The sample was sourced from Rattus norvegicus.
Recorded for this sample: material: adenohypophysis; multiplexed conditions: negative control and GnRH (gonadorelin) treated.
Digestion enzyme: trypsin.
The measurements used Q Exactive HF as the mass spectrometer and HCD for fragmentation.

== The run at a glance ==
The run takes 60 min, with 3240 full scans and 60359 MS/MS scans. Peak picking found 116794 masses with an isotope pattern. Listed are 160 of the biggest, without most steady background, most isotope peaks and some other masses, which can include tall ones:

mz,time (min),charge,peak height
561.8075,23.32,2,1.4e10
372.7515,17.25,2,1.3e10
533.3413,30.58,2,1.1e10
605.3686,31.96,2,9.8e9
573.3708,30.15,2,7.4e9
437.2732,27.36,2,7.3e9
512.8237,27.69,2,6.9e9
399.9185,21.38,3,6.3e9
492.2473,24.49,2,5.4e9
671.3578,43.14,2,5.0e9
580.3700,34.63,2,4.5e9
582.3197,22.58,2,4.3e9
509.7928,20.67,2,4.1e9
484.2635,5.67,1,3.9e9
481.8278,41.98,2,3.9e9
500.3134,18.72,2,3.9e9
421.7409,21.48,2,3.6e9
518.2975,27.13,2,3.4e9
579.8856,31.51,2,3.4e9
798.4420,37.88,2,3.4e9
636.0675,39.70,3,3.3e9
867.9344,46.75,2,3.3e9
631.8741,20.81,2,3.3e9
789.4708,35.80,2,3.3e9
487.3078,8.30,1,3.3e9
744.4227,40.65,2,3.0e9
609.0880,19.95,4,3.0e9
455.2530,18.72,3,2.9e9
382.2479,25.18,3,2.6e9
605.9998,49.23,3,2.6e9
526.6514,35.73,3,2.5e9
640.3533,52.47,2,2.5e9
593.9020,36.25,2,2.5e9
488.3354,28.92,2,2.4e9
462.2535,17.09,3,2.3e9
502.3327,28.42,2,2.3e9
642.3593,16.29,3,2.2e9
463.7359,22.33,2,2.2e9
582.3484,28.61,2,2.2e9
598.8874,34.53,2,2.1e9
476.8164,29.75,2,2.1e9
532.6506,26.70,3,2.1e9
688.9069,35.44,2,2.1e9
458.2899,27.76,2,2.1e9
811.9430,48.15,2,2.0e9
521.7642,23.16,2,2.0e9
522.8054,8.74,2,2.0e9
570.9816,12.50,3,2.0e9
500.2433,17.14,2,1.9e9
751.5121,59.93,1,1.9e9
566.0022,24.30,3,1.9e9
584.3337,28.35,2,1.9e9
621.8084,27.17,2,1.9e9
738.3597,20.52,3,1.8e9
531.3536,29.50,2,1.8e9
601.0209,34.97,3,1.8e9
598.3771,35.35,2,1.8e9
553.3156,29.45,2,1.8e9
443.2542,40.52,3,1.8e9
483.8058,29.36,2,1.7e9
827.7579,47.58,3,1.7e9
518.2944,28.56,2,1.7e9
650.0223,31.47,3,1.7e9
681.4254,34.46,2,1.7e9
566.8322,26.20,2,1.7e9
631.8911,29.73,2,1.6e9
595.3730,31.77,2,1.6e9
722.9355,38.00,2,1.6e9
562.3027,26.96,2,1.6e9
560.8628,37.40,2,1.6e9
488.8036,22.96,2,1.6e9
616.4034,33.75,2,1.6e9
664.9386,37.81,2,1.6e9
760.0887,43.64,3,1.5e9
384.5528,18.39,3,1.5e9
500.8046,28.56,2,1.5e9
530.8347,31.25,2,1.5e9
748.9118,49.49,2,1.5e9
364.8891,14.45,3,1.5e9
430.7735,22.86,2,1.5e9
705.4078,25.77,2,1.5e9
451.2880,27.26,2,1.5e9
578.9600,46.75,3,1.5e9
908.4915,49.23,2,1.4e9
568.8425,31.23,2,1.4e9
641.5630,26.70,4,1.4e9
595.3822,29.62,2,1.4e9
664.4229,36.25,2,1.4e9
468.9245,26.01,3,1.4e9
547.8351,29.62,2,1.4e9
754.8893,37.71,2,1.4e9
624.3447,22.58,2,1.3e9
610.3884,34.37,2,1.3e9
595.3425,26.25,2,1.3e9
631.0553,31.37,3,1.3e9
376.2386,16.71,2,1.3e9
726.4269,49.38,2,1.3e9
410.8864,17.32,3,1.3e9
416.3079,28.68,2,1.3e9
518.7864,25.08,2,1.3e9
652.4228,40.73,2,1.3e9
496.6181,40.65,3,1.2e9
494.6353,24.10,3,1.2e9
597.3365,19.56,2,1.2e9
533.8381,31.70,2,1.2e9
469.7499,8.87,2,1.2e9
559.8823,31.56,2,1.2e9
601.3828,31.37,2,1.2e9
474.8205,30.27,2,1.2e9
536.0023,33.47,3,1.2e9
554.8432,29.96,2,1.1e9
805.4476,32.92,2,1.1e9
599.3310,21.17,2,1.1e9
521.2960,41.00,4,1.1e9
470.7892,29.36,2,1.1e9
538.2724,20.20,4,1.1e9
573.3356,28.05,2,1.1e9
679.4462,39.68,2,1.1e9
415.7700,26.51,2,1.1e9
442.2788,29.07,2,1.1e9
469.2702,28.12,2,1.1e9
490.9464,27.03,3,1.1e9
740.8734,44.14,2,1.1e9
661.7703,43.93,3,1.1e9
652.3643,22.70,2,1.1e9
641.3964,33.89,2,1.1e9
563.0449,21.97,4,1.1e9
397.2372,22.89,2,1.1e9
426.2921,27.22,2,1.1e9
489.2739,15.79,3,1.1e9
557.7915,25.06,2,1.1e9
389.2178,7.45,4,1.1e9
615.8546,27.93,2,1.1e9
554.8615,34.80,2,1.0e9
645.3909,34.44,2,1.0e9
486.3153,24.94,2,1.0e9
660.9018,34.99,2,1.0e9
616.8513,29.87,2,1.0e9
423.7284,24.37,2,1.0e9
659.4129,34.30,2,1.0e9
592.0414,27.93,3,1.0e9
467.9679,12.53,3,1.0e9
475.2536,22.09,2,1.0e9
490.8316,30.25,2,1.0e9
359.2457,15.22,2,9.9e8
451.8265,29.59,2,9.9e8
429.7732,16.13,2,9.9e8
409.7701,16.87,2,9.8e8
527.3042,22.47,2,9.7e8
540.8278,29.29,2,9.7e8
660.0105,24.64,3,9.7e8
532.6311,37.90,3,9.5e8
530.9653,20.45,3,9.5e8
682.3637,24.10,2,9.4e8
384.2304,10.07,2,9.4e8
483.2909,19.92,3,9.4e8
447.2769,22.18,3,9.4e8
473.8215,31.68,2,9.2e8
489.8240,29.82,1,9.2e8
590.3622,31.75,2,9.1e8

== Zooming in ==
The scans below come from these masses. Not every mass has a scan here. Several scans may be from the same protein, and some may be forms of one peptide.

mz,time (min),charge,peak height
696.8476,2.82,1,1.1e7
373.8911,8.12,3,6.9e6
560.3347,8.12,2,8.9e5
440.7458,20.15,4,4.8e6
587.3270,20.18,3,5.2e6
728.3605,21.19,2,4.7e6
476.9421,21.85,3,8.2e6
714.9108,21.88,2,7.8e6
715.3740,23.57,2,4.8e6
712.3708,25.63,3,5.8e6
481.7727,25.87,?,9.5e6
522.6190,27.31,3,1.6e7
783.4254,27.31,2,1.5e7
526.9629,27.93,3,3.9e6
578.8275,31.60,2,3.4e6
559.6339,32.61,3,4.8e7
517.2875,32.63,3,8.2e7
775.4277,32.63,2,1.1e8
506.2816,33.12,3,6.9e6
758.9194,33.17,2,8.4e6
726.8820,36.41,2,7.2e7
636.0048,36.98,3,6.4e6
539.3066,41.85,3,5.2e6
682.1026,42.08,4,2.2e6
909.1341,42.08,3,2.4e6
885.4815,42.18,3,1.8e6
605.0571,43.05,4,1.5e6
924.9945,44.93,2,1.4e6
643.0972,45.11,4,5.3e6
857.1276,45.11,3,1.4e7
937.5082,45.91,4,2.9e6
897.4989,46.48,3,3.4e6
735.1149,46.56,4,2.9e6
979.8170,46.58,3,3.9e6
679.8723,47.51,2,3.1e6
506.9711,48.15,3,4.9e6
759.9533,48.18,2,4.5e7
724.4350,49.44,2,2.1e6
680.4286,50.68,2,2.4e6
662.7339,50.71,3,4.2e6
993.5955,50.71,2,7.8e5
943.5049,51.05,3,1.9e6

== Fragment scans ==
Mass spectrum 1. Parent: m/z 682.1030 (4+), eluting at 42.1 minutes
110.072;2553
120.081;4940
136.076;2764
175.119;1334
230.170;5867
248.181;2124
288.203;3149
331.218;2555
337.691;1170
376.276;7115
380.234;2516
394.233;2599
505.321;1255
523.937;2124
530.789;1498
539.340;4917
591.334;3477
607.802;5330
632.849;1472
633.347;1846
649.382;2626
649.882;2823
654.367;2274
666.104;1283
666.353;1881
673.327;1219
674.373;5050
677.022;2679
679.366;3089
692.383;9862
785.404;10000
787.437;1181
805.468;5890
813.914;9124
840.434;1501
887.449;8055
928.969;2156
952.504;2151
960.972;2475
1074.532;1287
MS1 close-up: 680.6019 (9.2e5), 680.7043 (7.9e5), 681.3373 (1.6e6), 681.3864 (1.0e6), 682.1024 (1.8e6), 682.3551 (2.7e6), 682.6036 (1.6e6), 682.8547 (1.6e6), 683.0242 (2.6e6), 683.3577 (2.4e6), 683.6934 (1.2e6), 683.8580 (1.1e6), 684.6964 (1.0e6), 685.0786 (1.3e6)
Identified fragments:
376.276 → y1
539.340 → y2
654.367 → y3
840.434 → y5
679.366 → y7++
785.404 → y9++
523.937 → y9+++
813.914 → y10++
887.449 → y11++
960.972 → y12++
331.218 → b1
591.334 → b3
692.383 → b4
805.468 → b5
952.504 → b6
928.969 → y12-CH4SO++
674.373 → b4-H2O
666.104 → p-CH4SO++++
120.081 → imm. F
136.076 → imm. Y
230.170 → tag ion
666.353 → p-CH4SO++++ iso1
Interpretation: [TMT6plex]-TPYTIM[Oxidation]FGPDK[TMT6plex]C[Carbamidomethyl]GEDYK[TMT6plex]
Est. probability: 0.99

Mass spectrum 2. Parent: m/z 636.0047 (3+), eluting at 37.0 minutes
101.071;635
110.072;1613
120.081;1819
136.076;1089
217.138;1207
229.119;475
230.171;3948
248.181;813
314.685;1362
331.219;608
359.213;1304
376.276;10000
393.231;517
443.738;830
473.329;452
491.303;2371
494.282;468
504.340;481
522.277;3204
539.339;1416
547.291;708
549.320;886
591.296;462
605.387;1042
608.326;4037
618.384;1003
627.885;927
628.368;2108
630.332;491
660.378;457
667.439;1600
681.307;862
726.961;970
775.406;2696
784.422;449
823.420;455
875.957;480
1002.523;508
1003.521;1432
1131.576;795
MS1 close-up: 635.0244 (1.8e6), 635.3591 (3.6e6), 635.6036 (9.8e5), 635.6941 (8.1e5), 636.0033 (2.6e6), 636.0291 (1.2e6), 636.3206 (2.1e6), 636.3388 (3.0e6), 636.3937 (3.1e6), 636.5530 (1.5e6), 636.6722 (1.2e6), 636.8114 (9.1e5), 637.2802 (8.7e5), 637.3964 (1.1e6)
Identified fragments:
376.276 → y1
491.303 → y2
628.368 → y3
314.685 → y3++
331.219 → b1
547.291 → b3
660.378 → b4
775.406 → b5
1003.521 → b7
1131.576 → b8
443.738 → y5-NH3++
630.332 → p-NH3+++
229.119 → internal-LN[Deamidated]
101.071 → imm. Q
110.072 → imm. H
120.081 → imm. F
230.171 → tag ion
Interpretation: [TMT6plex]-TSELN[Deamidated]LDQFHDK[TMT6plex]
Est. probability: 0.99

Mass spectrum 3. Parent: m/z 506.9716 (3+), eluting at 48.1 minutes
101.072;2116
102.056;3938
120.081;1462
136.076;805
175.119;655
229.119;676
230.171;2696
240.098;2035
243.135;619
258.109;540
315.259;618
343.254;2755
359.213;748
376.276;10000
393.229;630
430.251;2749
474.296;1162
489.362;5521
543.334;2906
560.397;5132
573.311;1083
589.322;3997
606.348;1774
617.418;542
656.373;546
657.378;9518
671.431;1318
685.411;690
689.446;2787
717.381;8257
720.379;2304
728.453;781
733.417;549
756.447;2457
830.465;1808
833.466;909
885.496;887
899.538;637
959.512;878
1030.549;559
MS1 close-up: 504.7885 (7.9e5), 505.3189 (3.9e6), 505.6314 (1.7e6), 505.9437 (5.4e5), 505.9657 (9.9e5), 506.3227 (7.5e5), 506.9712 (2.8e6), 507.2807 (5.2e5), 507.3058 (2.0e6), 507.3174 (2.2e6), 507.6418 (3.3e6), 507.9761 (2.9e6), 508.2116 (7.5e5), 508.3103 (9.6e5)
Identified fragments:
376.276 → y1
489.362 → y2
560.397 → y3
689.446 → y4
343.254 → b1
474.296 → b2
589.322 → b3
717.381 → b4
830.465 → b5
959.512 → b6
1030.549 → b7
671.431 → y4-H2O
315.259 → a1
243.135 → internal-LE
101.072 → imm. Q
102.056 → imm. E
230.171 → tag ion
Interpretation: [TMT6plex]-LMDQLEALK[TMT6plex]
Est. probability: 0.99
Another precursor seems to contribute: [TMT6plex]-DVEFLAQLK[TMT6plex] (3+, m/z 507.64): b3 573.311, y3 617.418, b4 720.379, b5 833.466

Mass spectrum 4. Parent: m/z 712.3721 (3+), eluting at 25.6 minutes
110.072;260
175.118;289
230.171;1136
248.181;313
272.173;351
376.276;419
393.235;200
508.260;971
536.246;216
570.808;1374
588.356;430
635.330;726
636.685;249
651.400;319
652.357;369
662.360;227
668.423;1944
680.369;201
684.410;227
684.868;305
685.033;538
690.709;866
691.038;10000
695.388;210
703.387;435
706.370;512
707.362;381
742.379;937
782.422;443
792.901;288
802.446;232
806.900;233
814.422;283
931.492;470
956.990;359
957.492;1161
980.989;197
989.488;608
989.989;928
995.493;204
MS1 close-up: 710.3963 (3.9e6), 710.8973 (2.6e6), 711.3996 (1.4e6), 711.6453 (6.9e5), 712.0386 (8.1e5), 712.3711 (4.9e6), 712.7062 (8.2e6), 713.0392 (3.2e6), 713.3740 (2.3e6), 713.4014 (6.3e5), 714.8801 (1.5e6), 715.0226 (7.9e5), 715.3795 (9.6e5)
Identified fragments:
376.276 → y1
652.357 → y3
995.493 → y6
814.422 → y9++
393.235 → b1
508.260 → b2
570.808 → b5++
635.330 → b6++
684.868 → b7++
742.379 → b8++
806.900 → b9++
588.356 → y3-CH4SO
703.387 → y4-CH4SO
931.492 → y6-CH4SO
782.422 → y9-CH4SO++
691.038 → p-CH4SO+++
706.370 → p-H2O+++
230.171 → tag ion
Interpretation: [TMT6plex]-YDGK[TMT6plex]W[Dioxidation]EVDEM[Oxidation]K[TMT6plex]
Est. probability: 0.90

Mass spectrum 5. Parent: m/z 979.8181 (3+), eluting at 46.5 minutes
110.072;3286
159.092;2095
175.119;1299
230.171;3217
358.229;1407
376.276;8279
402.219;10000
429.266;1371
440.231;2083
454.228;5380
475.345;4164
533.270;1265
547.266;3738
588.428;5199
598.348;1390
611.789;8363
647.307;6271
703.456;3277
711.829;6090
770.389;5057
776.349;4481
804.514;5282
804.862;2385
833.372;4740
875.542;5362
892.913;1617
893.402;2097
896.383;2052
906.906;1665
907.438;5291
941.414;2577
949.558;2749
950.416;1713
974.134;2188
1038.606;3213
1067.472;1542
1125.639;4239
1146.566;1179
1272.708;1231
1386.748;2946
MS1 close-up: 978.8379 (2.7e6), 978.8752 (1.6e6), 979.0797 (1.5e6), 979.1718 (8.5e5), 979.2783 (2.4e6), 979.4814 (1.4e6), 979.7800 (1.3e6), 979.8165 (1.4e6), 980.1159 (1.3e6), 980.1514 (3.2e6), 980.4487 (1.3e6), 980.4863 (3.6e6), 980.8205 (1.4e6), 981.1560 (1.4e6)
Identified fragments:
376.276 → y1
475.345 → y2
588.428 → y3
703.456 → y4
875.542 → y6
1038.606 → y7
1125.639 → y8
1272.708 → y9
1386.748 → y11
402.219 → b2
770.389 → b6
454.228 → b7++
547.266 → b8++
611.789 → b9++
647.307 → b10++
711.829 → b11++
776.349 → b12++
804.862 → b13++
833.372 → b14++
906.906 → b15++
950.416 → b16++
1067.472 → b18++
429.266 → y6-H2O++
941.414 → b16-H2O++
974.134 → p-NH3+++
110.072 → imm. H
159.092 → imm. W
230.171 → tag ion
Interpretation: [TMT6plex]-GDPVGDHWEAEEGGFSYATDLVK[TMT6plex]
Est. probability: 0.99

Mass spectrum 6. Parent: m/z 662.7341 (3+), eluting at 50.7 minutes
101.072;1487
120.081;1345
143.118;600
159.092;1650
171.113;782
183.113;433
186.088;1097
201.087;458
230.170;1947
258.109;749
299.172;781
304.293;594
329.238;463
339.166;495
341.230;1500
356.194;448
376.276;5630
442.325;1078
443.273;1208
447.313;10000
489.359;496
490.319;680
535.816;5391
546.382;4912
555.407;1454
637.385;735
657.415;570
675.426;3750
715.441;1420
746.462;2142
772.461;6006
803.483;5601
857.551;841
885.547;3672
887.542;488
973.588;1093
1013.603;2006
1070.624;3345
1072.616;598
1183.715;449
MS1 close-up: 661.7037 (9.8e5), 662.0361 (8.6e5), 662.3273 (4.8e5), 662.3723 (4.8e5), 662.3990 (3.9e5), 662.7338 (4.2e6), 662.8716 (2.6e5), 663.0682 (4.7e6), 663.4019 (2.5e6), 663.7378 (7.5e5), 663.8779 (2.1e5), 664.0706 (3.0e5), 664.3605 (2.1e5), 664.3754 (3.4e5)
Identified fragments:
376.276 → y1
447.313 → y2
546.382 → y3
675.426 → y4
746.462 → y5
803.483 → y6
973.588 → y8
329.238 → b1
442.325 → b2
555.407 → b3
715.441 → b4
772.461 → b5
885.547 → b6
1013.603 → b7
1070.624 → b8
1183.715 → b9
657.415 → y4-H2O
857.551 → a6
143.118 → internal-GL-CO
171.113 → internal-GL
186.088 → internal-QG
201.087 → internal-AE
258.109 → internal-GAE
299.172 → internal-GLQ
356.194 → internal-GLQG
101.072 → imm. Q
230.170 → tag ion
Interpretation: [TMT6plex]-VLLC[Carbamidomethyl]GLQGLGAEVAK[TMT6plex]
Est. probability: 0.99

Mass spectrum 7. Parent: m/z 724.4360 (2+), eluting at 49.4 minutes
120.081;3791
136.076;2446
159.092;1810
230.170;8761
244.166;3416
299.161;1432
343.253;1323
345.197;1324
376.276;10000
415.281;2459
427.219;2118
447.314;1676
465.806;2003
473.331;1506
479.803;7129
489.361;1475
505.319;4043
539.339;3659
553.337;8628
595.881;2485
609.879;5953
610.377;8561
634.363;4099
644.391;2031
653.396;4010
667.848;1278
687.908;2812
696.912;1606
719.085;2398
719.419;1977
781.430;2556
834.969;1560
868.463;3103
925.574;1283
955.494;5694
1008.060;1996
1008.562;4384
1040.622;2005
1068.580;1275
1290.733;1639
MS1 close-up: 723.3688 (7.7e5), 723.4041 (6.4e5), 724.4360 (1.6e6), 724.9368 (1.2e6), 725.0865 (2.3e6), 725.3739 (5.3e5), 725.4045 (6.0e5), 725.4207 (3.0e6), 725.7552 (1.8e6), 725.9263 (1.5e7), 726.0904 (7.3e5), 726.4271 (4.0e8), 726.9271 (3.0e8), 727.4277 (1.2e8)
Identified fragments:
376.276 → y1
489.361 → y2
345.197 → b1
230.170 → tag ion
Interpretation: [TMT6plex]-DMLEQLLK[TMT6plex]
Est. probability: 0.90
Another precursor seems to contribute: [TMT6plex]-K[TMT6plex]IEEFLSSFEEK[TMT6plex] (3+, m/z 725.09): y2 505.319, y3 634.363, y4 781.430, y5 868.463, y6 955.494, y7 1068.580

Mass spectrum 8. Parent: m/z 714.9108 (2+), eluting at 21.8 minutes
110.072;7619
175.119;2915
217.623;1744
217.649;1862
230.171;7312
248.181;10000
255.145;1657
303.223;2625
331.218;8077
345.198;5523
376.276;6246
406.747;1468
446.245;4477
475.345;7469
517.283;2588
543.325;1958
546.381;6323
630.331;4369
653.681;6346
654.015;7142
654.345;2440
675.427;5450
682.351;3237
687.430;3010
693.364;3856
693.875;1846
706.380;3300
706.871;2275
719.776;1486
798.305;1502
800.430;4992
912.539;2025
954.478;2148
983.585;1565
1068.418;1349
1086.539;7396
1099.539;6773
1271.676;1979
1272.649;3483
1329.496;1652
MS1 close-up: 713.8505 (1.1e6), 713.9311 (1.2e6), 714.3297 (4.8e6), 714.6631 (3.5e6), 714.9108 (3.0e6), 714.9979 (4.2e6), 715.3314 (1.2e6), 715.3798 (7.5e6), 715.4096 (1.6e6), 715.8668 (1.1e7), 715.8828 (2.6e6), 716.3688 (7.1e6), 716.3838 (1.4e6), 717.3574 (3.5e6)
Identified fragments:
376.276 → y1
475.345 → y2
687.430 → y4
912.539 → y6
331.218 → b1
446.245 → b2
517.283 → b3
954.478 → b7
303.223 → a1
230.171 → tag ion
Interpretation: [TMT6plex]-TDAPQPDVK[TMT6plex]
Est. probability: 0.99

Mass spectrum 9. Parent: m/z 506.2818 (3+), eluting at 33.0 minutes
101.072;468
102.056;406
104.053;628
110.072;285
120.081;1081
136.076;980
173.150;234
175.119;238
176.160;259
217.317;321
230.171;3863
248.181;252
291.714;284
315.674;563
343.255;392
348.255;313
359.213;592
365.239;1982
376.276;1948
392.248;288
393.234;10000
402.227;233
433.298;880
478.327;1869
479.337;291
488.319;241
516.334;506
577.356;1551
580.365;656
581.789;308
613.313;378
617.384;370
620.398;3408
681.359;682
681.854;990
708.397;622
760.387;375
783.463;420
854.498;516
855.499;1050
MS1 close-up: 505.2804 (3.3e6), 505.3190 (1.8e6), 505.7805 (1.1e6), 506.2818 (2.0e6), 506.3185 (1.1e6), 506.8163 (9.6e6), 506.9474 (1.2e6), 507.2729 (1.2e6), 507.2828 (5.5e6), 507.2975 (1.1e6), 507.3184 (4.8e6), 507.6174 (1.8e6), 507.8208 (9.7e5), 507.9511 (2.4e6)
Identified fragments:
376.276 → y1
343.255 → b1
577.356 → b3
708.397 → b4
516.334 → y3-CH4SO
617.384 → y4-CH4SO
478.327 → a2
101.072 → imm. Q
104.053 → imm. M
136.076 → imm. Y
230.171 → tag ion
Interpretation: [TMT6plex]-LYAMQTGM[Oxidation]K[TMT6plex]
Est. probability: 0.95

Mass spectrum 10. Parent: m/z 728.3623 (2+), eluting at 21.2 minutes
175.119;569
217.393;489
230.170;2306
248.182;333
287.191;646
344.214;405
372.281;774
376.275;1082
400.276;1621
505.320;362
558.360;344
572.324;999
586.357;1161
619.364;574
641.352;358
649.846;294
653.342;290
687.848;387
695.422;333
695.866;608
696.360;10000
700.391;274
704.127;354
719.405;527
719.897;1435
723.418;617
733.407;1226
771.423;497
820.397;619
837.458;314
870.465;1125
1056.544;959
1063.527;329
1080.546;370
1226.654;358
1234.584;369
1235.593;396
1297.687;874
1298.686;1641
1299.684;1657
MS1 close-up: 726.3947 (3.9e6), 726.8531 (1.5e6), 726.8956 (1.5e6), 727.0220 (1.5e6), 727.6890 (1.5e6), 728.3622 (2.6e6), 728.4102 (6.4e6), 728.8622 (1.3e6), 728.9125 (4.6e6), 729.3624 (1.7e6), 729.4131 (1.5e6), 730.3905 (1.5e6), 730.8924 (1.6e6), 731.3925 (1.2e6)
Identified fragments:
175.119 → y1
344.214 → b1
572.324 → b3
771.423 → b5
1063.527 → b7
820.397 → y7-CH4SO
696.360 → p-CH4SO++
230.170 → tag ion
Interpretation: [TMT6plex]-NLDAQYEM[Oxidation]AR
Est. probability: 0.90

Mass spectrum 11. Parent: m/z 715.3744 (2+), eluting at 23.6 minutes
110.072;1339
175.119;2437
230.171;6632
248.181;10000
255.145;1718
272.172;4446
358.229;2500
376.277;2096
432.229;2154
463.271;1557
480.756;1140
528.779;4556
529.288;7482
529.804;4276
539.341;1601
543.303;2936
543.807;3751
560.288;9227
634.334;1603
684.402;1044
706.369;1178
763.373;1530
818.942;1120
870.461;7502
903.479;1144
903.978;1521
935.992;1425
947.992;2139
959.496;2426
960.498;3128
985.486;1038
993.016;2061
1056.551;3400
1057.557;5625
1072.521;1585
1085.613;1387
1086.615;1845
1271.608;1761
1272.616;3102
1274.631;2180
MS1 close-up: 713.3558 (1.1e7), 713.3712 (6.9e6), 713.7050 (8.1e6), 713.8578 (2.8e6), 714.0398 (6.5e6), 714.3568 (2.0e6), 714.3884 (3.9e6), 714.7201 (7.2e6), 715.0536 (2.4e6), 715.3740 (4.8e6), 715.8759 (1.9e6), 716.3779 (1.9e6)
Identified fragments:
376.277 → y1
539.341 → y2
870.461 → y5
985.486 → y6
1072.521 → y7
358.229 → b1
560.288 → b3
706.369 → p-H2O++
230.171 → tag ion
Interpretation: [TMT6plex]-QSN[Deamidated]AMEYK[TMT6plex]
Est. probability: 0.99

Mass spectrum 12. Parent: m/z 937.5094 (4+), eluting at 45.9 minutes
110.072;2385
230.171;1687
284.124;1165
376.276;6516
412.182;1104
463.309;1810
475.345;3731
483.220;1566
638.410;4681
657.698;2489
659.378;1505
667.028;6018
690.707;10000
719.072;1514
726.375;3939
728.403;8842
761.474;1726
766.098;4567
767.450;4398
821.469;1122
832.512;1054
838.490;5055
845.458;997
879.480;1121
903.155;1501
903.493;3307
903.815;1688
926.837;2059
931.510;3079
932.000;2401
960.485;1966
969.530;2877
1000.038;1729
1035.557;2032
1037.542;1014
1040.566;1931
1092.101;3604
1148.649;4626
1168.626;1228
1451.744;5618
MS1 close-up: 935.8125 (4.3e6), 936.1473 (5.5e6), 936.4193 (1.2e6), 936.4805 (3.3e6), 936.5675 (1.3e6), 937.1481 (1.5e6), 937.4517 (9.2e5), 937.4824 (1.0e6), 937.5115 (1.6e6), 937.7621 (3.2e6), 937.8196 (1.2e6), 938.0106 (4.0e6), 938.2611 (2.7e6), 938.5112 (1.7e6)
Identified fragments:
376.276 → y1
475.345 → y2
638.410 → y3
767.450 → y4
838.490 → y5
969.530 → y6
1040.566 → y7
1168.626 → y9
1451.744 → y12
726.375 → y12++
845.458 → b6
960.485 → b7
659.378 → b8++
821.469 → b11++
931.510 → b13++
1000.038 → b14++
667.028 → b14+++
1035.557 → b15++
690.707 → b15+++
1092.101 → b16++
728.403 → b16+++
1148.649 → b17++
766.098 → b17+++
879.480 → b21+++
903.155 → b22+++
926.837 → b23+++
284.124 → internal-PGE
412.182 → internal-PGEGA
483.220 → internal-PGEGAA
110.072 → imm. H
230.171 → tag ion
903.493 → b22+++ iso1
Interpretation: [TMT6plex]-TLASQDDK[TMT6plex]PLNYGHALLPGEGAAMAEYVK[TMT6plex]
Est. probability: 0.99

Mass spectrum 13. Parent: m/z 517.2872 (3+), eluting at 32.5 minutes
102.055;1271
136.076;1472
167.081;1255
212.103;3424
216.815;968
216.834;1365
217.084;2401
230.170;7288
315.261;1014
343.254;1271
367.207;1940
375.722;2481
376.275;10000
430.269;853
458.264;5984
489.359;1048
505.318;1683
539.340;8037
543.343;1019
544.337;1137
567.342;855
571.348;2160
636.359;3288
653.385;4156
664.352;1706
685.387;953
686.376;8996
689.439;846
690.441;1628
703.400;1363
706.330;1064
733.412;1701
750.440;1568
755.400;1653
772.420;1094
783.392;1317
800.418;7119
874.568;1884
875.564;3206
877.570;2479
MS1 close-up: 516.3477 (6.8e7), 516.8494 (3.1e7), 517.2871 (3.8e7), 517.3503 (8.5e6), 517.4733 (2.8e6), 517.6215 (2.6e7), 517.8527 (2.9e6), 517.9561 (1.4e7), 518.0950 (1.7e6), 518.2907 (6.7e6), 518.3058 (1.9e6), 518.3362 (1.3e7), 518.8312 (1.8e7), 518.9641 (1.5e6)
Identified fragments:
376.275 → y1
539.340 → y2
653.385 → y3
750.440 → y4
375.722 → y4++
458.264 → b2
571.348 → b3
686.376 → b4
800.418 → b5
636.359 → y3-NH3
733.412 → y4-NH3
367.207 → y4-NH3++
783.392 → b5-NH3
430.269 → a2
772.420 → a5
212.103 → internal-NP
136.076 → imm. Y
230.170 → tag ion
Interpretation: [TMT6plex]-PMIDNPNYK[TMT6plex]
Est. probability: 0.99

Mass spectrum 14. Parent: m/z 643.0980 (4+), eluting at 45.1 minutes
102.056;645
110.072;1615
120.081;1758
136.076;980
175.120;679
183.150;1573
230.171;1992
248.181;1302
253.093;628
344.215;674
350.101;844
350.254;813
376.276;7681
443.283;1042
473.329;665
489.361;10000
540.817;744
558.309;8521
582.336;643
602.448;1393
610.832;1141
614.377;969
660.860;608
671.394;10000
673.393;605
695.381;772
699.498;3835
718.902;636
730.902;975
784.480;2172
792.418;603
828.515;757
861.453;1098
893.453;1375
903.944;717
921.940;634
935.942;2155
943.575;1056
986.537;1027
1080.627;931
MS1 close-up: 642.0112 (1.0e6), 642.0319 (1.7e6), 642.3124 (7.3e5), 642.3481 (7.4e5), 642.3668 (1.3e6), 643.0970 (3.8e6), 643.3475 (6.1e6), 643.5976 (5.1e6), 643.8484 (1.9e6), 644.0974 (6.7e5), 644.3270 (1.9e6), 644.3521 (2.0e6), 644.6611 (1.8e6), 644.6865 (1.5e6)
Identified fragments:
376.276 → y1
489.361 → y2
602.448 → y3
699.498 → y4
350.254 → y4++
943.575 → y6
1080.627 → y7
540.817 → y7++
718.902 → y10++
792.418 → y11++
893.453 → y13++
344.215 → b1
443.283 → b2
558.309 → b3
671.394 → b4
784.480 → b5
986.537 → b7
935.942 → b14++
660.860 → y9-NH3++
861.453 → y13-CH4SO++
253.093 → internal-HD
350.101 → internal-SDM[Oxidation]
102.056 → imm. E
110.072 → imm. H
230.171 → tag ion
Interpretation: [TMT6plex]-NVDLLSDM[Oxidation]VQEHDEPILK[TMT6plex]
Est. probability: 0.99

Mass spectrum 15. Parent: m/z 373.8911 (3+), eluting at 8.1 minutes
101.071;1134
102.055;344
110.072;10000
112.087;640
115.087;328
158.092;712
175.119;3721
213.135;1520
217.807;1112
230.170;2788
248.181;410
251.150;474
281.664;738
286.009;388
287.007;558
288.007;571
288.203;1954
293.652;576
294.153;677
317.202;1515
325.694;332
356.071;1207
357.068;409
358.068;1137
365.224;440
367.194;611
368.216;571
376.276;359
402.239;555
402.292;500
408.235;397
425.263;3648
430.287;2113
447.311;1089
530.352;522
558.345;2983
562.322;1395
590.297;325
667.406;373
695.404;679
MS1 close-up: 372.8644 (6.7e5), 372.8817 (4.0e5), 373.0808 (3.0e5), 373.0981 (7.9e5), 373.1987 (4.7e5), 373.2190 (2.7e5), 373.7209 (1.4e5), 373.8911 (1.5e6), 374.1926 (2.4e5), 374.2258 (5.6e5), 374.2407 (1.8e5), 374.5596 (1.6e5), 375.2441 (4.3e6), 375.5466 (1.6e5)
Identified fragments:
175.119 → y1
288.203 → y2
425.263 → y3
213.135 → y3++
562.322 → y4
281.664 → y4++
402.239 → y6++
317.202 → b1
430.287 → b2
558.345 → b3
695.404 → b4
158.092 → y1-NH3
408.235 → y3-NH3
402.292 → a2
530.352 → a3
667.406 → a4
368.216 → p-NH3+++
251.150 → internal-HL
101.071 → imm. Q
110.072 → imm. H
112.087 → imm. R-NH3
230.170 → tag ion
Interpretation: [TMT6plex]-SIQHHLR
Est. probability: 0.99

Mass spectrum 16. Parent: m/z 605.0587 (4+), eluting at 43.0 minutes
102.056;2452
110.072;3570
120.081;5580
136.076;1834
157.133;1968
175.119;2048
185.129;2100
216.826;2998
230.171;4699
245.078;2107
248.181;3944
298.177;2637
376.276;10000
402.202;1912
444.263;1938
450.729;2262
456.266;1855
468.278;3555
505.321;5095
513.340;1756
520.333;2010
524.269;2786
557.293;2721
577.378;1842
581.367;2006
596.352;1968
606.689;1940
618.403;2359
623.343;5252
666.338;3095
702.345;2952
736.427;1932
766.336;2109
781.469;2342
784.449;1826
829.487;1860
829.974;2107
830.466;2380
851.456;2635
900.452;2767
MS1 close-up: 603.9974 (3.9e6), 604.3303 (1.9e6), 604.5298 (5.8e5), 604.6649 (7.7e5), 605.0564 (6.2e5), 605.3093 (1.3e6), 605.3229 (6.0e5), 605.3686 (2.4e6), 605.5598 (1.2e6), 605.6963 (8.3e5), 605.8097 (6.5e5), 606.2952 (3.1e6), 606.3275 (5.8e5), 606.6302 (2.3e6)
Identified fragments:
175.119 → y1
666.338 → y5
402.202 → y6++
900.452 → y7
450.729 → y7++
468.278 → b2
581.367 → b3
110.072 → imm. H
120.081 → imm. F
230.171 → tag ion
Interpretation: [TMT6plex]-THLLTC[Carbamidomethyl]ATGAFDPHC[Carbamidomethyl]AFIR
Est. probability: 0.90

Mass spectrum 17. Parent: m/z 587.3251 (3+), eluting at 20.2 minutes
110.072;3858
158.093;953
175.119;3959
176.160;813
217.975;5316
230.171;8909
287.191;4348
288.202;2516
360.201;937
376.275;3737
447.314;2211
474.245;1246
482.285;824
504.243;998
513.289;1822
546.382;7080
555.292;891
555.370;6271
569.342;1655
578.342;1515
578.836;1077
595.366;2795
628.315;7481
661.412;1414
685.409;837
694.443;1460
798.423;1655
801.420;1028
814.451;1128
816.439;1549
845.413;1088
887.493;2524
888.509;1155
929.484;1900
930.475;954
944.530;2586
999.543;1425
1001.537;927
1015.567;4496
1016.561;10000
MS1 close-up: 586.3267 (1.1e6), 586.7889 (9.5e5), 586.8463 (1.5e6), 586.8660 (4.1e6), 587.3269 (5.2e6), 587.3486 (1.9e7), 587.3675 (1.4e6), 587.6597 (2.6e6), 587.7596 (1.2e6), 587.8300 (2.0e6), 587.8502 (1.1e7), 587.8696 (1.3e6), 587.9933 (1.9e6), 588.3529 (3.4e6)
Identified fragments:
175.119 → y1
482.285 → y4
595.366 → y5
694.443 → y6
504.243 → b2
801.420 → b5
929.484 → b6
158.093 → y1-NH3
578.342 → y5-NH3
110.072 → imm. H
230.171 → tag ion
Interpretation: [TMT6plex]-NC[Carbamidomethyl]PTVQHVLVAHR
Est. probability: 0.99
Another precursor seems to contribute: [TMT6plex]-GPEDVAK[TMT6plex] (2+, m/z 587.35): y1 376.275, y2 447.314, b3 513.289, y3 546.382, b4 628.315, y4 661.412, b6 798.423

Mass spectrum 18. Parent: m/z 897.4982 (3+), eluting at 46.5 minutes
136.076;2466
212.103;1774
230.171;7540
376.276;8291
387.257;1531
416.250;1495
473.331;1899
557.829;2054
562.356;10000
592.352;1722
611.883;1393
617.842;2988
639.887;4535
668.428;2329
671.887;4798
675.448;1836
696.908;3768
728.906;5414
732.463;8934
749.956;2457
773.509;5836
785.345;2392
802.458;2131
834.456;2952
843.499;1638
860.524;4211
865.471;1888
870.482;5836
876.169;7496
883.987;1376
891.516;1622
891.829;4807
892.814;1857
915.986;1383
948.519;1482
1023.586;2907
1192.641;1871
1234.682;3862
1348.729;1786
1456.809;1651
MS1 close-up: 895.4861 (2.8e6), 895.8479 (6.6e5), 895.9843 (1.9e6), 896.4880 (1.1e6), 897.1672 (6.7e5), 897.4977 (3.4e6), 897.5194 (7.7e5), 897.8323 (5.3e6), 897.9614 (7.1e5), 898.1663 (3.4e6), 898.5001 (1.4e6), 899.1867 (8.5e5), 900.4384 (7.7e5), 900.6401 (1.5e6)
Identified fragments:
376.276 → y1
562.356 → y2
675.448 → y3
732.463 → y4
860.524 → y5
1023.586 → y6
1234.682 → y8
617.842 → y8++
1348.729 → y9
416.250 → b1
773.509 → b2
387.257 → b2++
557.829 → b5++
671.887 → b7++
1456.809 → b8
728.906 → b8++
834.456 → b10++
915.986 → b11++
843.499 → y5-NH3
876.169 → p-CH4SO+++
891.829 → p-NH3+++
212.103 → internal-NP
136.076 → imm. Y
230.171 → tag ion
Interpretation: [TMT6plex]-WK[TMT6plex]PPM[Oxidation]IDNPNYQGIWK[TMT6plex]
Est. probability: 0.75
Runners-up: [TMT6plex]-WK[TMT6plex]PP[Oxidation]MIDNPNYQGIWK[TMT6plex] 0.10; [TMT6plex]-WK[TMT6plex]P[Oxidation]PMIDNPNYQGIWK[TMT6plex] 0.10
Positional isomers that this scan does not fully resolve.

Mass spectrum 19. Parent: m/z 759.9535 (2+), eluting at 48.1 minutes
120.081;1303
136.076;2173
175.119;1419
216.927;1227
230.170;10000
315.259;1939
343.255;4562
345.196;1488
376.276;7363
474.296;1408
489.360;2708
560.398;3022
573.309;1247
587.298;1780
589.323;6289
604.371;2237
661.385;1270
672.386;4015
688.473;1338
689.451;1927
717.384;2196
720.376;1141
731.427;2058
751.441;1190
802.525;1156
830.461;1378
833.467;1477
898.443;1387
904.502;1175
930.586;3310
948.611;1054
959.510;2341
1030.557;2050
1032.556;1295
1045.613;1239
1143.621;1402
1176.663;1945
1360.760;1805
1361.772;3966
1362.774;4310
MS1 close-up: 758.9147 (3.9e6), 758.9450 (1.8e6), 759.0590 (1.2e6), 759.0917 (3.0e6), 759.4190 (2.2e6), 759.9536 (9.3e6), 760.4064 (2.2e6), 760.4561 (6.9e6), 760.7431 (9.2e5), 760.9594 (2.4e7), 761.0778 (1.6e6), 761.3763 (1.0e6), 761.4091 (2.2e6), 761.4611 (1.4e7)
Same neutral mass as scan 3, at another charge and at about the same time. Shared peaks include scan 3's b3, b4, b5, b6, b7, y1, y2 and y3.
Identified fragments:
376.276 → y1
489.360 → y2
560.398 → y3
802.525 → y5
930.586 → y6
1045.613 → y7
1176.663 → y8
343.255 → b1
474.296 → b2
589.323 → b3
717.384 → b4
830.461 → b5
959.510 → b6
1030.557 → b7
1143.621 → b8
315.259 → a1
751.441 → p-NH3++
230.170 → tag ion
Interpretation: [TMT6plex]-LMDQLEALK[TMT6plex]
Est. probability: 0.99

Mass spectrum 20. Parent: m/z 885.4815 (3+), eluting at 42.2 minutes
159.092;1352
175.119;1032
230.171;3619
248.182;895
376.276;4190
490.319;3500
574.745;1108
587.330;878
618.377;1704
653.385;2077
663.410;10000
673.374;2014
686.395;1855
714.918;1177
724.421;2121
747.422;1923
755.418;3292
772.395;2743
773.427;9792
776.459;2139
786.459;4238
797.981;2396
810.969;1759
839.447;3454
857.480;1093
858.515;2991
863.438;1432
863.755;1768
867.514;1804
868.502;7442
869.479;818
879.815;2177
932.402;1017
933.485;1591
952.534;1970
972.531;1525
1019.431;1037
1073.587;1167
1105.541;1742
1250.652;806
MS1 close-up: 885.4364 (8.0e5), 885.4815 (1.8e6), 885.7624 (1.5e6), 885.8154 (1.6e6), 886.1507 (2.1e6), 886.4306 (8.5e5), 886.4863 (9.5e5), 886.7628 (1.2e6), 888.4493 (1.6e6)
Identified fragments:
376.276 → y1
490.319 → y2
653.385 → y3
724.421 → y4
839.447 → y5
952.534 → y6
618.377 → b3
869.479 → b5
663.410 → b7++
776.459 → b9++
230.171 → tag ion
Interpretation: [TMT6plex]-LQFHNVK[TMT6plex]PEC[Trioxidation]LDAYNK[TMT6plex]
Est. probability: 0.90

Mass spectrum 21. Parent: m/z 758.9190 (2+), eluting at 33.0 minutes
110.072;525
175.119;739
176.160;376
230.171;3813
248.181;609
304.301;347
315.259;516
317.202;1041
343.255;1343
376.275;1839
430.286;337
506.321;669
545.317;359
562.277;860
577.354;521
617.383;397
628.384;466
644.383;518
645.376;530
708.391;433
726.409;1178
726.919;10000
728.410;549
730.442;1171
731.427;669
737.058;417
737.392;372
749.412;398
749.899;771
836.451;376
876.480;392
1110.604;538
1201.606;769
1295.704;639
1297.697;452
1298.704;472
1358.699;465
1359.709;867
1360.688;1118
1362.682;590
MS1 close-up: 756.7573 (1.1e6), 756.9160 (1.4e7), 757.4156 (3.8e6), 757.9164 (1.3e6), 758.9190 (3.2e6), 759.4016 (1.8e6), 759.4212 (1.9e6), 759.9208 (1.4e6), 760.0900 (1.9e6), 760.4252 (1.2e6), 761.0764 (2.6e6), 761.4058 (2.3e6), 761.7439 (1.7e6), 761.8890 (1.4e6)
Same neutral mass as scan 9, at another charge and at about the same time. Shared peaks include that scan's b1, b3, b4 and y1.
Identified fragments:
376.275 → y1
343.255 → b1
506.321 → b2
577.354 → b3
708.391 → b4
836.451 → b5
617.383 → y4-CH4SO
876.480 → y6-CH4SO
315.259 → a1
726.919 → p-CH4SO++
749.899 → p-H2O++
230.171 → tag ion
Interpretation: [TMT6plex]-LYAMQTGM[Oxidation]K[TMT6plex]
Est. probability: 0.98

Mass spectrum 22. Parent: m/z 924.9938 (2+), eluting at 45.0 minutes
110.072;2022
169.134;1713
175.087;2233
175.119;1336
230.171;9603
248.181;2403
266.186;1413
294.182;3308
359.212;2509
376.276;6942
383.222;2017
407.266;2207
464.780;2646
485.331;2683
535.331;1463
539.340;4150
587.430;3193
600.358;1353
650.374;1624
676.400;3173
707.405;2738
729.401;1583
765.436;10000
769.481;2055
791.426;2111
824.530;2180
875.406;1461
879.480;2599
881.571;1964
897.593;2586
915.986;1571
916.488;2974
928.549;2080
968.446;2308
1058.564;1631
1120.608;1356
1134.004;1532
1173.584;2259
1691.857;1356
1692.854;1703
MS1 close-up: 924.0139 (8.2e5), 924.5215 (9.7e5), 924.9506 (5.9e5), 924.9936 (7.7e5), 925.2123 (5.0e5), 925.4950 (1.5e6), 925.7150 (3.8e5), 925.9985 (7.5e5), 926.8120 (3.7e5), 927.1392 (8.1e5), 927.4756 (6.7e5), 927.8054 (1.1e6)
Identified fragments:
376.276 → y1
676.400 → y3
791.426 → y4
359.212 → b1
600.358 → b3
729.401 → b4
1058.564 → b7
1173.584 → b8
915.986 → p-H2O++
916.488 → p-NH3++
230.171 → tag ion
Interpretation: [TMT6plex]-ELQETLDDWNK[TMT6plex]
Est. probability: 0.99

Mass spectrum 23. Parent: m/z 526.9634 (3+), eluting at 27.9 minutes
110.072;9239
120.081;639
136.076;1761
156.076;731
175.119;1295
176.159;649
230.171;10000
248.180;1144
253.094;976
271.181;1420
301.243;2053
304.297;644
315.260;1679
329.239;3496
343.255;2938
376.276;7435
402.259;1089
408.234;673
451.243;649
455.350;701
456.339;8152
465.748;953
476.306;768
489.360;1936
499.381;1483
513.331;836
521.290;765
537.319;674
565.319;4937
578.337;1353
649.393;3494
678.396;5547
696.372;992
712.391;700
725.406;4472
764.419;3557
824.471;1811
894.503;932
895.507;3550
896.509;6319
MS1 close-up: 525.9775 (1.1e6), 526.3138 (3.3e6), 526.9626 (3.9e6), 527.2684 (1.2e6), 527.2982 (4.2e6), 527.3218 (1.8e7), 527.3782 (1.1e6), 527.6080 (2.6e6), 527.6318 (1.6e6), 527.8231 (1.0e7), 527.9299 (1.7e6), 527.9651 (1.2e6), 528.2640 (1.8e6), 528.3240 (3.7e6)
Identified fragments:
376.276 → y1
489.360 → y2
649.393 → y3
764.419 → y4
451.243 → y5++
402.259 → b2
565.319 → b3
678.396 → b4
408.234 → b5++
465.748 → b6++
537.319 → a3
521.290 → p-NH3+++
253.094 → internal-HN[Deamidated]
110.072 → imm. H
136.076 → imm. Y
230.171 → tag ion
Interpretation: [TMT6plex]-ATYIHN[Deamidated]C[Carbamidomethyl]LK[TMT6plex]
Est. probability: 0.99

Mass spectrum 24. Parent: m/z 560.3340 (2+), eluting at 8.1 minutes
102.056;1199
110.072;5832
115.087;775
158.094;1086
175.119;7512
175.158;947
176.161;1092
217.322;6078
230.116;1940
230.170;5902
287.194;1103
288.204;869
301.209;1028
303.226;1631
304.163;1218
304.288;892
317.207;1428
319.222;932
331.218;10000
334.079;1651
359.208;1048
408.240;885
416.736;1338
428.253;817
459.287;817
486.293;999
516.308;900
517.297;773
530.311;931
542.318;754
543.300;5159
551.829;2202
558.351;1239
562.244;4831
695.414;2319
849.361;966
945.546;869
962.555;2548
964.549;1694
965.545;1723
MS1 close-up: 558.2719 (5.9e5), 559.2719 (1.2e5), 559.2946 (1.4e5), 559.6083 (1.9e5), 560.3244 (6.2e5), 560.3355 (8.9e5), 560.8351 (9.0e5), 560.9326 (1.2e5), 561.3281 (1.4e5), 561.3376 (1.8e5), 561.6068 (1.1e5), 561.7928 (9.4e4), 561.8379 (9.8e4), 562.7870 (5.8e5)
The same neutral mass as scan 15, in a different charge state and at about the same time. Recurring here: that scan's b1, b3, b4, y1 and y2.
Identified fragments:
175.119 → y1
288.204 → y2
317.207 → b1
558.351 → b3
695.414 → b4
416.736 → b5++
945.546 → b6
158.094 → y1-NH3
408.240 → y3-NH3
551.829 → p-NH3++
110.072 → imm. H
230.170 → tag ion
Interpretation: [TMT6plex]-SIQHHLR
Est. probability: 0.90

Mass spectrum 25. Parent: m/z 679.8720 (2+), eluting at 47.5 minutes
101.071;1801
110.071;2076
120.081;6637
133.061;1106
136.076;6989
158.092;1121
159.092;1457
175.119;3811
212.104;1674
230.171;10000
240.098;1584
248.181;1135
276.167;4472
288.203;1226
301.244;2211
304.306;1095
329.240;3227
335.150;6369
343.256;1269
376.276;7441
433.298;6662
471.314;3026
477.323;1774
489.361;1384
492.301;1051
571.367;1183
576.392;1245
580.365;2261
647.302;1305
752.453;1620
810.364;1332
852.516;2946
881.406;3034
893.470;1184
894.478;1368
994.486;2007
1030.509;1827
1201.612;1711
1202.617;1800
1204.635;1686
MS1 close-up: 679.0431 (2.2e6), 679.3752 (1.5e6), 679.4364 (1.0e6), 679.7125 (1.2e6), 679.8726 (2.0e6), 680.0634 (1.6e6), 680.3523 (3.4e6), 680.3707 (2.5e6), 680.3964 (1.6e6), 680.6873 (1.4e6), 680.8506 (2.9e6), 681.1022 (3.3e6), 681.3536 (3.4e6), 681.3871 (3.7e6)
Identified fragments:
175.119 → y1
276.167 → y2
1030.509 → y8
329.240 → b1
492.301 → b2
752.453 → b4
158.092 → y1-NH3
301.244 → a1
120.081 → imm. F
136.076 → imm. Y
230.171 → tag ion
Interpretation: [TMT6plex]-VYFLMAETR
Est. probability: 0.99

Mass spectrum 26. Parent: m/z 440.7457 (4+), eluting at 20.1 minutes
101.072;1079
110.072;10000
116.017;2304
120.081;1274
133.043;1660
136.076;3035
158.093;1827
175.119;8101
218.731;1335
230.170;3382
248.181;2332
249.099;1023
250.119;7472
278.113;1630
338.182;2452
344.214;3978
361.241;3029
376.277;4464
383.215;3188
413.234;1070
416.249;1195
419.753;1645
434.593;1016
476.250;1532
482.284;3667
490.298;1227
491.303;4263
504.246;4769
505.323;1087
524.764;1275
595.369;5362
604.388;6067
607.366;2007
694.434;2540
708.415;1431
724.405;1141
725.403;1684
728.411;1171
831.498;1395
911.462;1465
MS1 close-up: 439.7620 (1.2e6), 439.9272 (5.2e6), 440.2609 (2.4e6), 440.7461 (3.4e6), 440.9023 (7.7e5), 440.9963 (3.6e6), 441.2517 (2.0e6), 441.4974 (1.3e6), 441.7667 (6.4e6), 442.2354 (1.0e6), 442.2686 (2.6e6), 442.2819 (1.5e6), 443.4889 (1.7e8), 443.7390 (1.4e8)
Same neutral mass as scan 17, in a different charge state and at about the same time. The peaks in common include that scan's b2, y1, y4, y5 and y6.
Identified fragments:
175.119 → y1
383.215 → y3
482.284 → y4
595.369 → y5
694.434 → y6
831.498 → y7
416.249 → y7++
344.214 → b1
504.246 → b2
158.093 → y1-NH3
911.462 → b6-H2O
524.764 → b7-H2O++
476.250 → a2
101.072 → imm. Q
110.072 → imm. H
133.043 → imm. C(cam)
230.170 → tag ion
Interpretation: [TMT6plex]-NC[Carbamidomethyl]PTVQHVLVAHR
Est. probability: 0.99

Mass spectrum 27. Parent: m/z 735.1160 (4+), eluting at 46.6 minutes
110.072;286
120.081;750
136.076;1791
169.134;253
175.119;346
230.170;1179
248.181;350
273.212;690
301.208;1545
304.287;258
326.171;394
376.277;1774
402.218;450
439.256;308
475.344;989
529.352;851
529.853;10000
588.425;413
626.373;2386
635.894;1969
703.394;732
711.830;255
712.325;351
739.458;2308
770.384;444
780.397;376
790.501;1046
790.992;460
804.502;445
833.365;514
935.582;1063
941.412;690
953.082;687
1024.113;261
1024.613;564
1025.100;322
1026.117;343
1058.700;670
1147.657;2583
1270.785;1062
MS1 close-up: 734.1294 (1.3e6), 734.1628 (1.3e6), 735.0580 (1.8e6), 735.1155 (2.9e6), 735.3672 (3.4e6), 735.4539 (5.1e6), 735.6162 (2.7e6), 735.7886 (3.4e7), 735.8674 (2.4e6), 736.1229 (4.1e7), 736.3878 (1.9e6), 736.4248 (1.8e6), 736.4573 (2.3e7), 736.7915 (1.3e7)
The same neutral mass as scan 5, at another charge and at about the same time. Shared peaks include that scan's b2, b6, b11++, b14++, y1, y2 and y3.
Identified fragments:
376.277 → y1
475.344 → y2
588.425 → y3
804.502 → y5
402.218 → b2
770.384 → b6
711.830 → b11++
833.365 → b14++
941.412 → b16-H2O++
110.072 → imm. H
120.081 → imm. F
136.076 → imm. Y
230.170 → tag ion
Interpretation: [TMT6plex]-GDPVGDHWEAEEGGFSYATDLVK[TMT6plex]
Est. probability: 0.90
Another precursor seems to contribute: [TMT6plex]-APLDIPVPDPVK[TMT6plex]EK[TMT6plex] (3+, m/z 735.79): b4 626.373, b5 739.458, y5 1058.700, b9 1147.657

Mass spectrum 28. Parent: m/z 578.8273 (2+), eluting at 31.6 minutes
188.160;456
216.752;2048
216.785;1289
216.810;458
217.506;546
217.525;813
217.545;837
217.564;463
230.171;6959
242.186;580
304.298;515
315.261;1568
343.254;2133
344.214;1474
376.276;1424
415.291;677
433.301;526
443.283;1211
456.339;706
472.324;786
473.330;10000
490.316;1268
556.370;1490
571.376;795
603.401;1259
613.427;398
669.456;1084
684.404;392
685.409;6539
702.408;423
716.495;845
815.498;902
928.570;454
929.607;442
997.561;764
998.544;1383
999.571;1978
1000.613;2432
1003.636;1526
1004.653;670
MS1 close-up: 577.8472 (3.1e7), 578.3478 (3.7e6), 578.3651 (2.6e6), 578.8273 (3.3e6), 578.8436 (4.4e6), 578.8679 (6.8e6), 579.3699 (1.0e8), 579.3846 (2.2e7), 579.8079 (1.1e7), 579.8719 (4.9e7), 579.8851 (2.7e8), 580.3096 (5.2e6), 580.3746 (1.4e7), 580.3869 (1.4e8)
Identified fragments:
376.276 → y1
473.330 → y2
815.498 → y5
928.570 → y6
230.171 → tag ion
Interpretation: [Acetyl]-ADIDNLPK[TMT6plex]
Est. probability: 0.60

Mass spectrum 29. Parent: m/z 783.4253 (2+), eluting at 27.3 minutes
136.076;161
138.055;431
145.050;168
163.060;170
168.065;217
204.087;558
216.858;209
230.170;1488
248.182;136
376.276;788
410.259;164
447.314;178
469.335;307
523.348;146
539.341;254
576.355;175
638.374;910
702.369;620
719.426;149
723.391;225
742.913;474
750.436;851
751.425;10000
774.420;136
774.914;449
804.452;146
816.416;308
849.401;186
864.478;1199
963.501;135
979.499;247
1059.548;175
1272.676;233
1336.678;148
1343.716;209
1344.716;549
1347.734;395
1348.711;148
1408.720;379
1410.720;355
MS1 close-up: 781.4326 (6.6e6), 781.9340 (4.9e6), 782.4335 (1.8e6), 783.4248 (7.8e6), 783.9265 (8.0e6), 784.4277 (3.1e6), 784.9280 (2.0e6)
Relative to scan 13, the neutral mass is about 16.00 Da heavier. Shared peaks include that scan's y1, y2 and y4. Moved by the same mass: scan 13's b4 to 702.369, b5 to 816.416.
Identified fragments:
376.276 → y1
539.341 → y2
750.436 → y4
864.478 → y5
979.499 → y6
702.369 → b4
816.416 → b5
410.259 → b2-CH4SO
523.348 → b3-CH4SO
638.374 → b4-CH4SO
751.425 → p-CH4SO++
774.420 → p-H2O++
774.914 → p-NH3++
136.076 → imm. Y
230.170 → tag ion
Interpretation: [TMT6plex]-PM[Oxidation]IDNPNYK[TMT6plex]
Est. probability: 0.85
Runners-up: [TMT6plex]-P[Oxidation]MIDNPNYK[TMT6plex] 0.10
Positional isomers that this scan does not fully resolve.

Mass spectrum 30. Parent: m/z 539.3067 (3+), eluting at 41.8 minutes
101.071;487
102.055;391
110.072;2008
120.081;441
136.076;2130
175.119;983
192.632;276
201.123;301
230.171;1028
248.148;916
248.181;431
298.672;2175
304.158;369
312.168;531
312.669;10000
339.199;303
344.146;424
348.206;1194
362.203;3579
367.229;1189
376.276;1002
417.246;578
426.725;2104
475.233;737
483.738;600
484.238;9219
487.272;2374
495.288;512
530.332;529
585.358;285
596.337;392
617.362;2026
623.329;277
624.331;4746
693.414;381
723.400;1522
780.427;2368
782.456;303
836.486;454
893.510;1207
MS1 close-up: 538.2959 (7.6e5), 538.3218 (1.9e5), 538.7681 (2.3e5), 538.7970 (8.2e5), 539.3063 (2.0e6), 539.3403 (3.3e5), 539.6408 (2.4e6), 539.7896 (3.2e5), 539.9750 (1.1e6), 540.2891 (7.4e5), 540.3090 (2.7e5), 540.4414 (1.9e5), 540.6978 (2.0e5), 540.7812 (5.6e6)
Identified fragments:
175.119 → y1
304.158 → y2
417.246 → y3
530.332 → y4
617.362 → y5
780.427 → y6
893.510 → y7
367.229 → b1
495.288 → b2
248.148 → b2++
624.331 → b3
312.669 → b3++
723.400 → b4
362.203 → b4++
836.486 → b5
596.337 → a3
201.123 → internal-SL
101.071 → imm. Q
102.055 → imm. E
110.072 → imm. H
136.076 → imm. Y
230.171 → tag ion
Interpretation: [TMT6plex]-HQEVLYSLLER
Est. probability: 0.99

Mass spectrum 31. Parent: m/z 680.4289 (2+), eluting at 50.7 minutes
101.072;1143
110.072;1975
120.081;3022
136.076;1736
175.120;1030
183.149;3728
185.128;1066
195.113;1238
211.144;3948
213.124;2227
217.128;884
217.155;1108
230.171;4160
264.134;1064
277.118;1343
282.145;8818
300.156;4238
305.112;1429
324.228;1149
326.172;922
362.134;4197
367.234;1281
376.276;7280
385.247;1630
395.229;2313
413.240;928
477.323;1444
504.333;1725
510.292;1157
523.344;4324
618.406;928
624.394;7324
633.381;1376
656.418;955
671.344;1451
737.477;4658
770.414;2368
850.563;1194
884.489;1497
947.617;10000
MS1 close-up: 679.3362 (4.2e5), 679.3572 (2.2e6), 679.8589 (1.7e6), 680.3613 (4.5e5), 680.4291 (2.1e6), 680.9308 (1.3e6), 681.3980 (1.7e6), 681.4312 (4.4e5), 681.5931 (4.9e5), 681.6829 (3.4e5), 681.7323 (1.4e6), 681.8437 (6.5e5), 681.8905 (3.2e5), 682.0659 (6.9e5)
Identified fragments: none
Interpretation: unidentified

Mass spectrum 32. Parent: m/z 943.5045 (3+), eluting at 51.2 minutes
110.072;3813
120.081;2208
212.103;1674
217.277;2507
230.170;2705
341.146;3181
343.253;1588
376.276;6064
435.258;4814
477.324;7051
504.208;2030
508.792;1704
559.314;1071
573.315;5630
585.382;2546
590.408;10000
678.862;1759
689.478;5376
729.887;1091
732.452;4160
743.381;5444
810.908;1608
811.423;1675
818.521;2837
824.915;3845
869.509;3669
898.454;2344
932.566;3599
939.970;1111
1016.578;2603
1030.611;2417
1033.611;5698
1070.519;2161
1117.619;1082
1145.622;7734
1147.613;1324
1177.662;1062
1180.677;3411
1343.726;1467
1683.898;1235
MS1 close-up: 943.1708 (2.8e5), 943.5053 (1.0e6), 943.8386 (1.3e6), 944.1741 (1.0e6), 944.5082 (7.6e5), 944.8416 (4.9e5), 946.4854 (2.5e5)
Identified fragments:
376.276 → y1
477.324 → y2
590.408 → y3
689.478 → y4
818.521 → y5
932.566 → y6
1033.611 → y7
1180.677 → y8
343.253 → b1
585.382 → b3
732.452 → b4
869.509 → b5
435.258 → b5++
1016.578 → b6
508.792 → b6++
1145.622 → b7
573.315 → b7++
678.862 → b9++
743.381 → b10++
824.915 → b11++
898.454 → b12++
1070.519 → b15++
939.970 → b13-H2O++
1117.619 → a7
212.103 → internal-PN
341.146 → internal-EPN
504.208 → internal-PNEY
110.072 → imm. H
120.081 → imm. F
230.170 → tag ion
Interpretation: [TMT6plex]-ILEFHFEPNEYFTNEVLTK[TMT6plex]
Est. probability: 0.99

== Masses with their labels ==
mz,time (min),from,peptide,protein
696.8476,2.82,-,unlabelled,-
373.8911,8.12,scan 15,[TMT6plex]-SIQHHLR,Vta1
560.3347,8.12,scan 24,[TMT6plex]-SIQHHLR,Vta1
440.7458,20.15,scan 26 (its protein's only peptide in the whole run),[TMT6plex]-NC[Carbamidomethyl]PTVQHVLVAHR,Acss1 (rests on one peptide)
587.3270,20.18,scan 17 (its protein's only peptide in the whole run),[TMT6plex]-NC[Carbamidomethyl]PTVQHVLVAHR,Acss1 (rests on one peptide)
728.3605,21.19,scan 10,[TMT6plex]-NLDAQYEM[Oxidation]AR,Rsrc2
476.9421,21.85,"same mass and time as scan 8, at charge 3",[TMT6plex]-TDAPQPDVK[TMT6plex],Canx
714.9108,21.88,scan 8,[TMT6plex]-TDAPQPDVK[TMT6plex],Canx
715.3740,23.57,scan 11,[TMT6plex]-QSN[Deamidated]AMEYK[TMT6plex],Canx
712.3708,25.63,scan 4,[TMT6plex]-YDGK[TMT6plex]W[Dioxidation]EVDEM[Oxidation]K[TMT6plex],Canx
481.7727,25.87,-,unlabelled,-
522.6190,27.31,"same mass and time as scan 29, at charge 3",[TMT6plex]-PM[Oxidation]IDNPNYK[TMT6plex] (site uncertain),Canx
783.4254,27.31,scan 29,[TMT6plex]-PM[Oxidation]IDNPNYK[TMT6plex] (site uncertain),Canx
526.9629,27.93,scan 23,[TMT6plex]-ATYIHN[Deamidated]C[Carbamidomethyl]LK[TMT6plex],Vta1
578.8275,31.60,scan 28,[Acetyl]-ADIDNLPK[TMT6plex] (uncertain),"a variant or close relative of Nap1l1, if the peptide is right"
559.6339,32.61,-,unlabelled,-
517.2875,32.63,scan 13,[TMT6plex]-PMIDNPNYK[TMT6plex],Canx
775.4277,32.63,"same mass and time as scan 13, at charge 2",[TMT6plex]-PMIDNPNYK[TMT6plex],Canx
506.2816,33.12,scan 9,[TMT6plex]-LYAMQTGM[Oxidation]K[TMT6plex],Vta1
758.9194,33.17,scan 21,[TMT6plex]-LYAMQTGM[Oxidation]K[TMT6plex],Vta1
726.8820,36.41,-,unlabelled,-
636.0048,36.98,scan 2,[TMT6plex]-TSELN[Deamidated]LDQFHDK[TMT6plex],Canx
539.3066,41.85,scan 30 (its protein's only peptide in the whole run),[TMT6plex]-HQEVLYSLLER,Mau2 (rests on one peptide)
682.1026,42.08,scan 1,[TMT6plex]-TPYTIM[Oxidation]FGPDK[TMT6plex]C[Carbamidomethyl]GEDYK[TMT6plex],Canx
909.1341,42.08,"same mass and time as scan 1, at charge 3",[TMT6plex]-TPYTIM[Oxidation]FGPDK[TMT6plex]C[Carbamidomethyl]GEDYK[TMT6plex],Canx
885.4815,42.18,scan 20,[TMT6plex]-LQFHNVK[TMT6plex]PEC[Trioxidation]LDAYNK[TMT6plex],Nipsnap2
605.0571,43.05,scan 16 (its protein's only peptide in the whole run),[TMT6plex]-THLLTC[Carbamidomethyl]ATGAFDPHC[Carbamidomethyl]AFIR,Sema3e (rests on one peptide)
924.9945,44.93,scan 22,[TMT6plex]-ELQETLDDWNK[TMT6plex],Uba7
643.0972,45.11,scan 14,[TMT6plex]-NVDLLSDM[Oxidation]VQEHDEPILK[TMT6plex],a variant or close relative of Nap1l1
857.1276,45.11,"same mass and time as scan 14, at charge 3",[TMT6plex]-NVDLLSDM[Oxidation]VQEHDEPILK[TMT6plex],a variant or close relative of Nap1l1
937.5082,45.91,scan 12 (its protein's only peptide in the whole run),[TMT6plex]-TLASQDDK[TMT6plex]PLNYGHALLPGEGAAMAEYVK[TMT6plex],Nkap (rests on one peptide)
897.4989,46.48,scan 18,[TMT6plex]-WK[TMT6plex]PPM[Oxidation]IDNPNYQGIWK[TMT6plex] (site uncertain),Canx
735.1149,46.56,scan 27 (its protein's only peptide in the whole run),[TMT6plex]-GDPVGDHWEAEEGGFSYATDLVK[TMT6plex],Mthfr (rests on one peptide)
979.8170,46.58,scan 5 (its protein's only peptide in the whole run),[TMT6plex]-GDPVGDHWEAEEGGFSYATDLVK[TMT6plex],Mthfr (rests on one peptide)
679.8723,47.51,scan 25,[TMT6plex]-VYFLMAETR,Uba7
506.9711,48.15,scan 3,[TMT6plex]-LMDQLEALK[TMT6plex],Vta1
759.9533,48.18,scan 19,[TMT6plex]-LMDQLEALK[TMT6plex],Vta1
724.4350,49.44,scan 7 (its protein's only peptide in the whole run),[TMT6plex]-DMLEQLLK[TMT6plex],Daam2 (rests on one peptide)
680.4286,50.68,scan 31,unlabelled,-
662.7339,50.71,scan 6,[TMT6plex]-VLLC[Carbamidomethyl]GLQGLGAEVAK[TMT6plex],Uba7
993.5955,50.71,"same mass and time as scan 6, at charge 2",[TMT6plex]-VLLC[Carbamidomethyl]GLQGLGAEVAK[TMT6plex],Uba7
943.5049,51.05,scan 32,[TMT6plex]-ILEFHFEPNEYFTNEVLTK[TMT6plex],Nap1l1

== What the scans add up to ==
- Scans 1, 2, 4, 8, 11, 13, 18 and 29: 7 peptides of Calnexin (Canx, P35565). These scans cover residues 101-111, 172-200, 373-381, 384-399, 509-516 and 518-526 of its 591 residues.
- Scans 3, 9, 15, 19, 21, 23 and 24: 4 peptides of Vacuolar protein sorting-associated protein VTA1 homolog (Vta1, A6JP73). These scans cover residues 16-22, 40-48, 63-71 and 149-157 of its 309 residues.
- Scans 6, 22 and 25: 3 peptides of Ubiquitin-like modifier activating enzyme 7 (Uba7, A0A8I6G652). These scans cover residues 26-40, 135-143 and 792-802 of its 992 residues.
- Scans 14 and 32: 2 peptides of Nucleosome assembly protein 1-like 1 (Nap1l1, Q9Z2G8) or of its close relatives. Scan 28 may belong here too.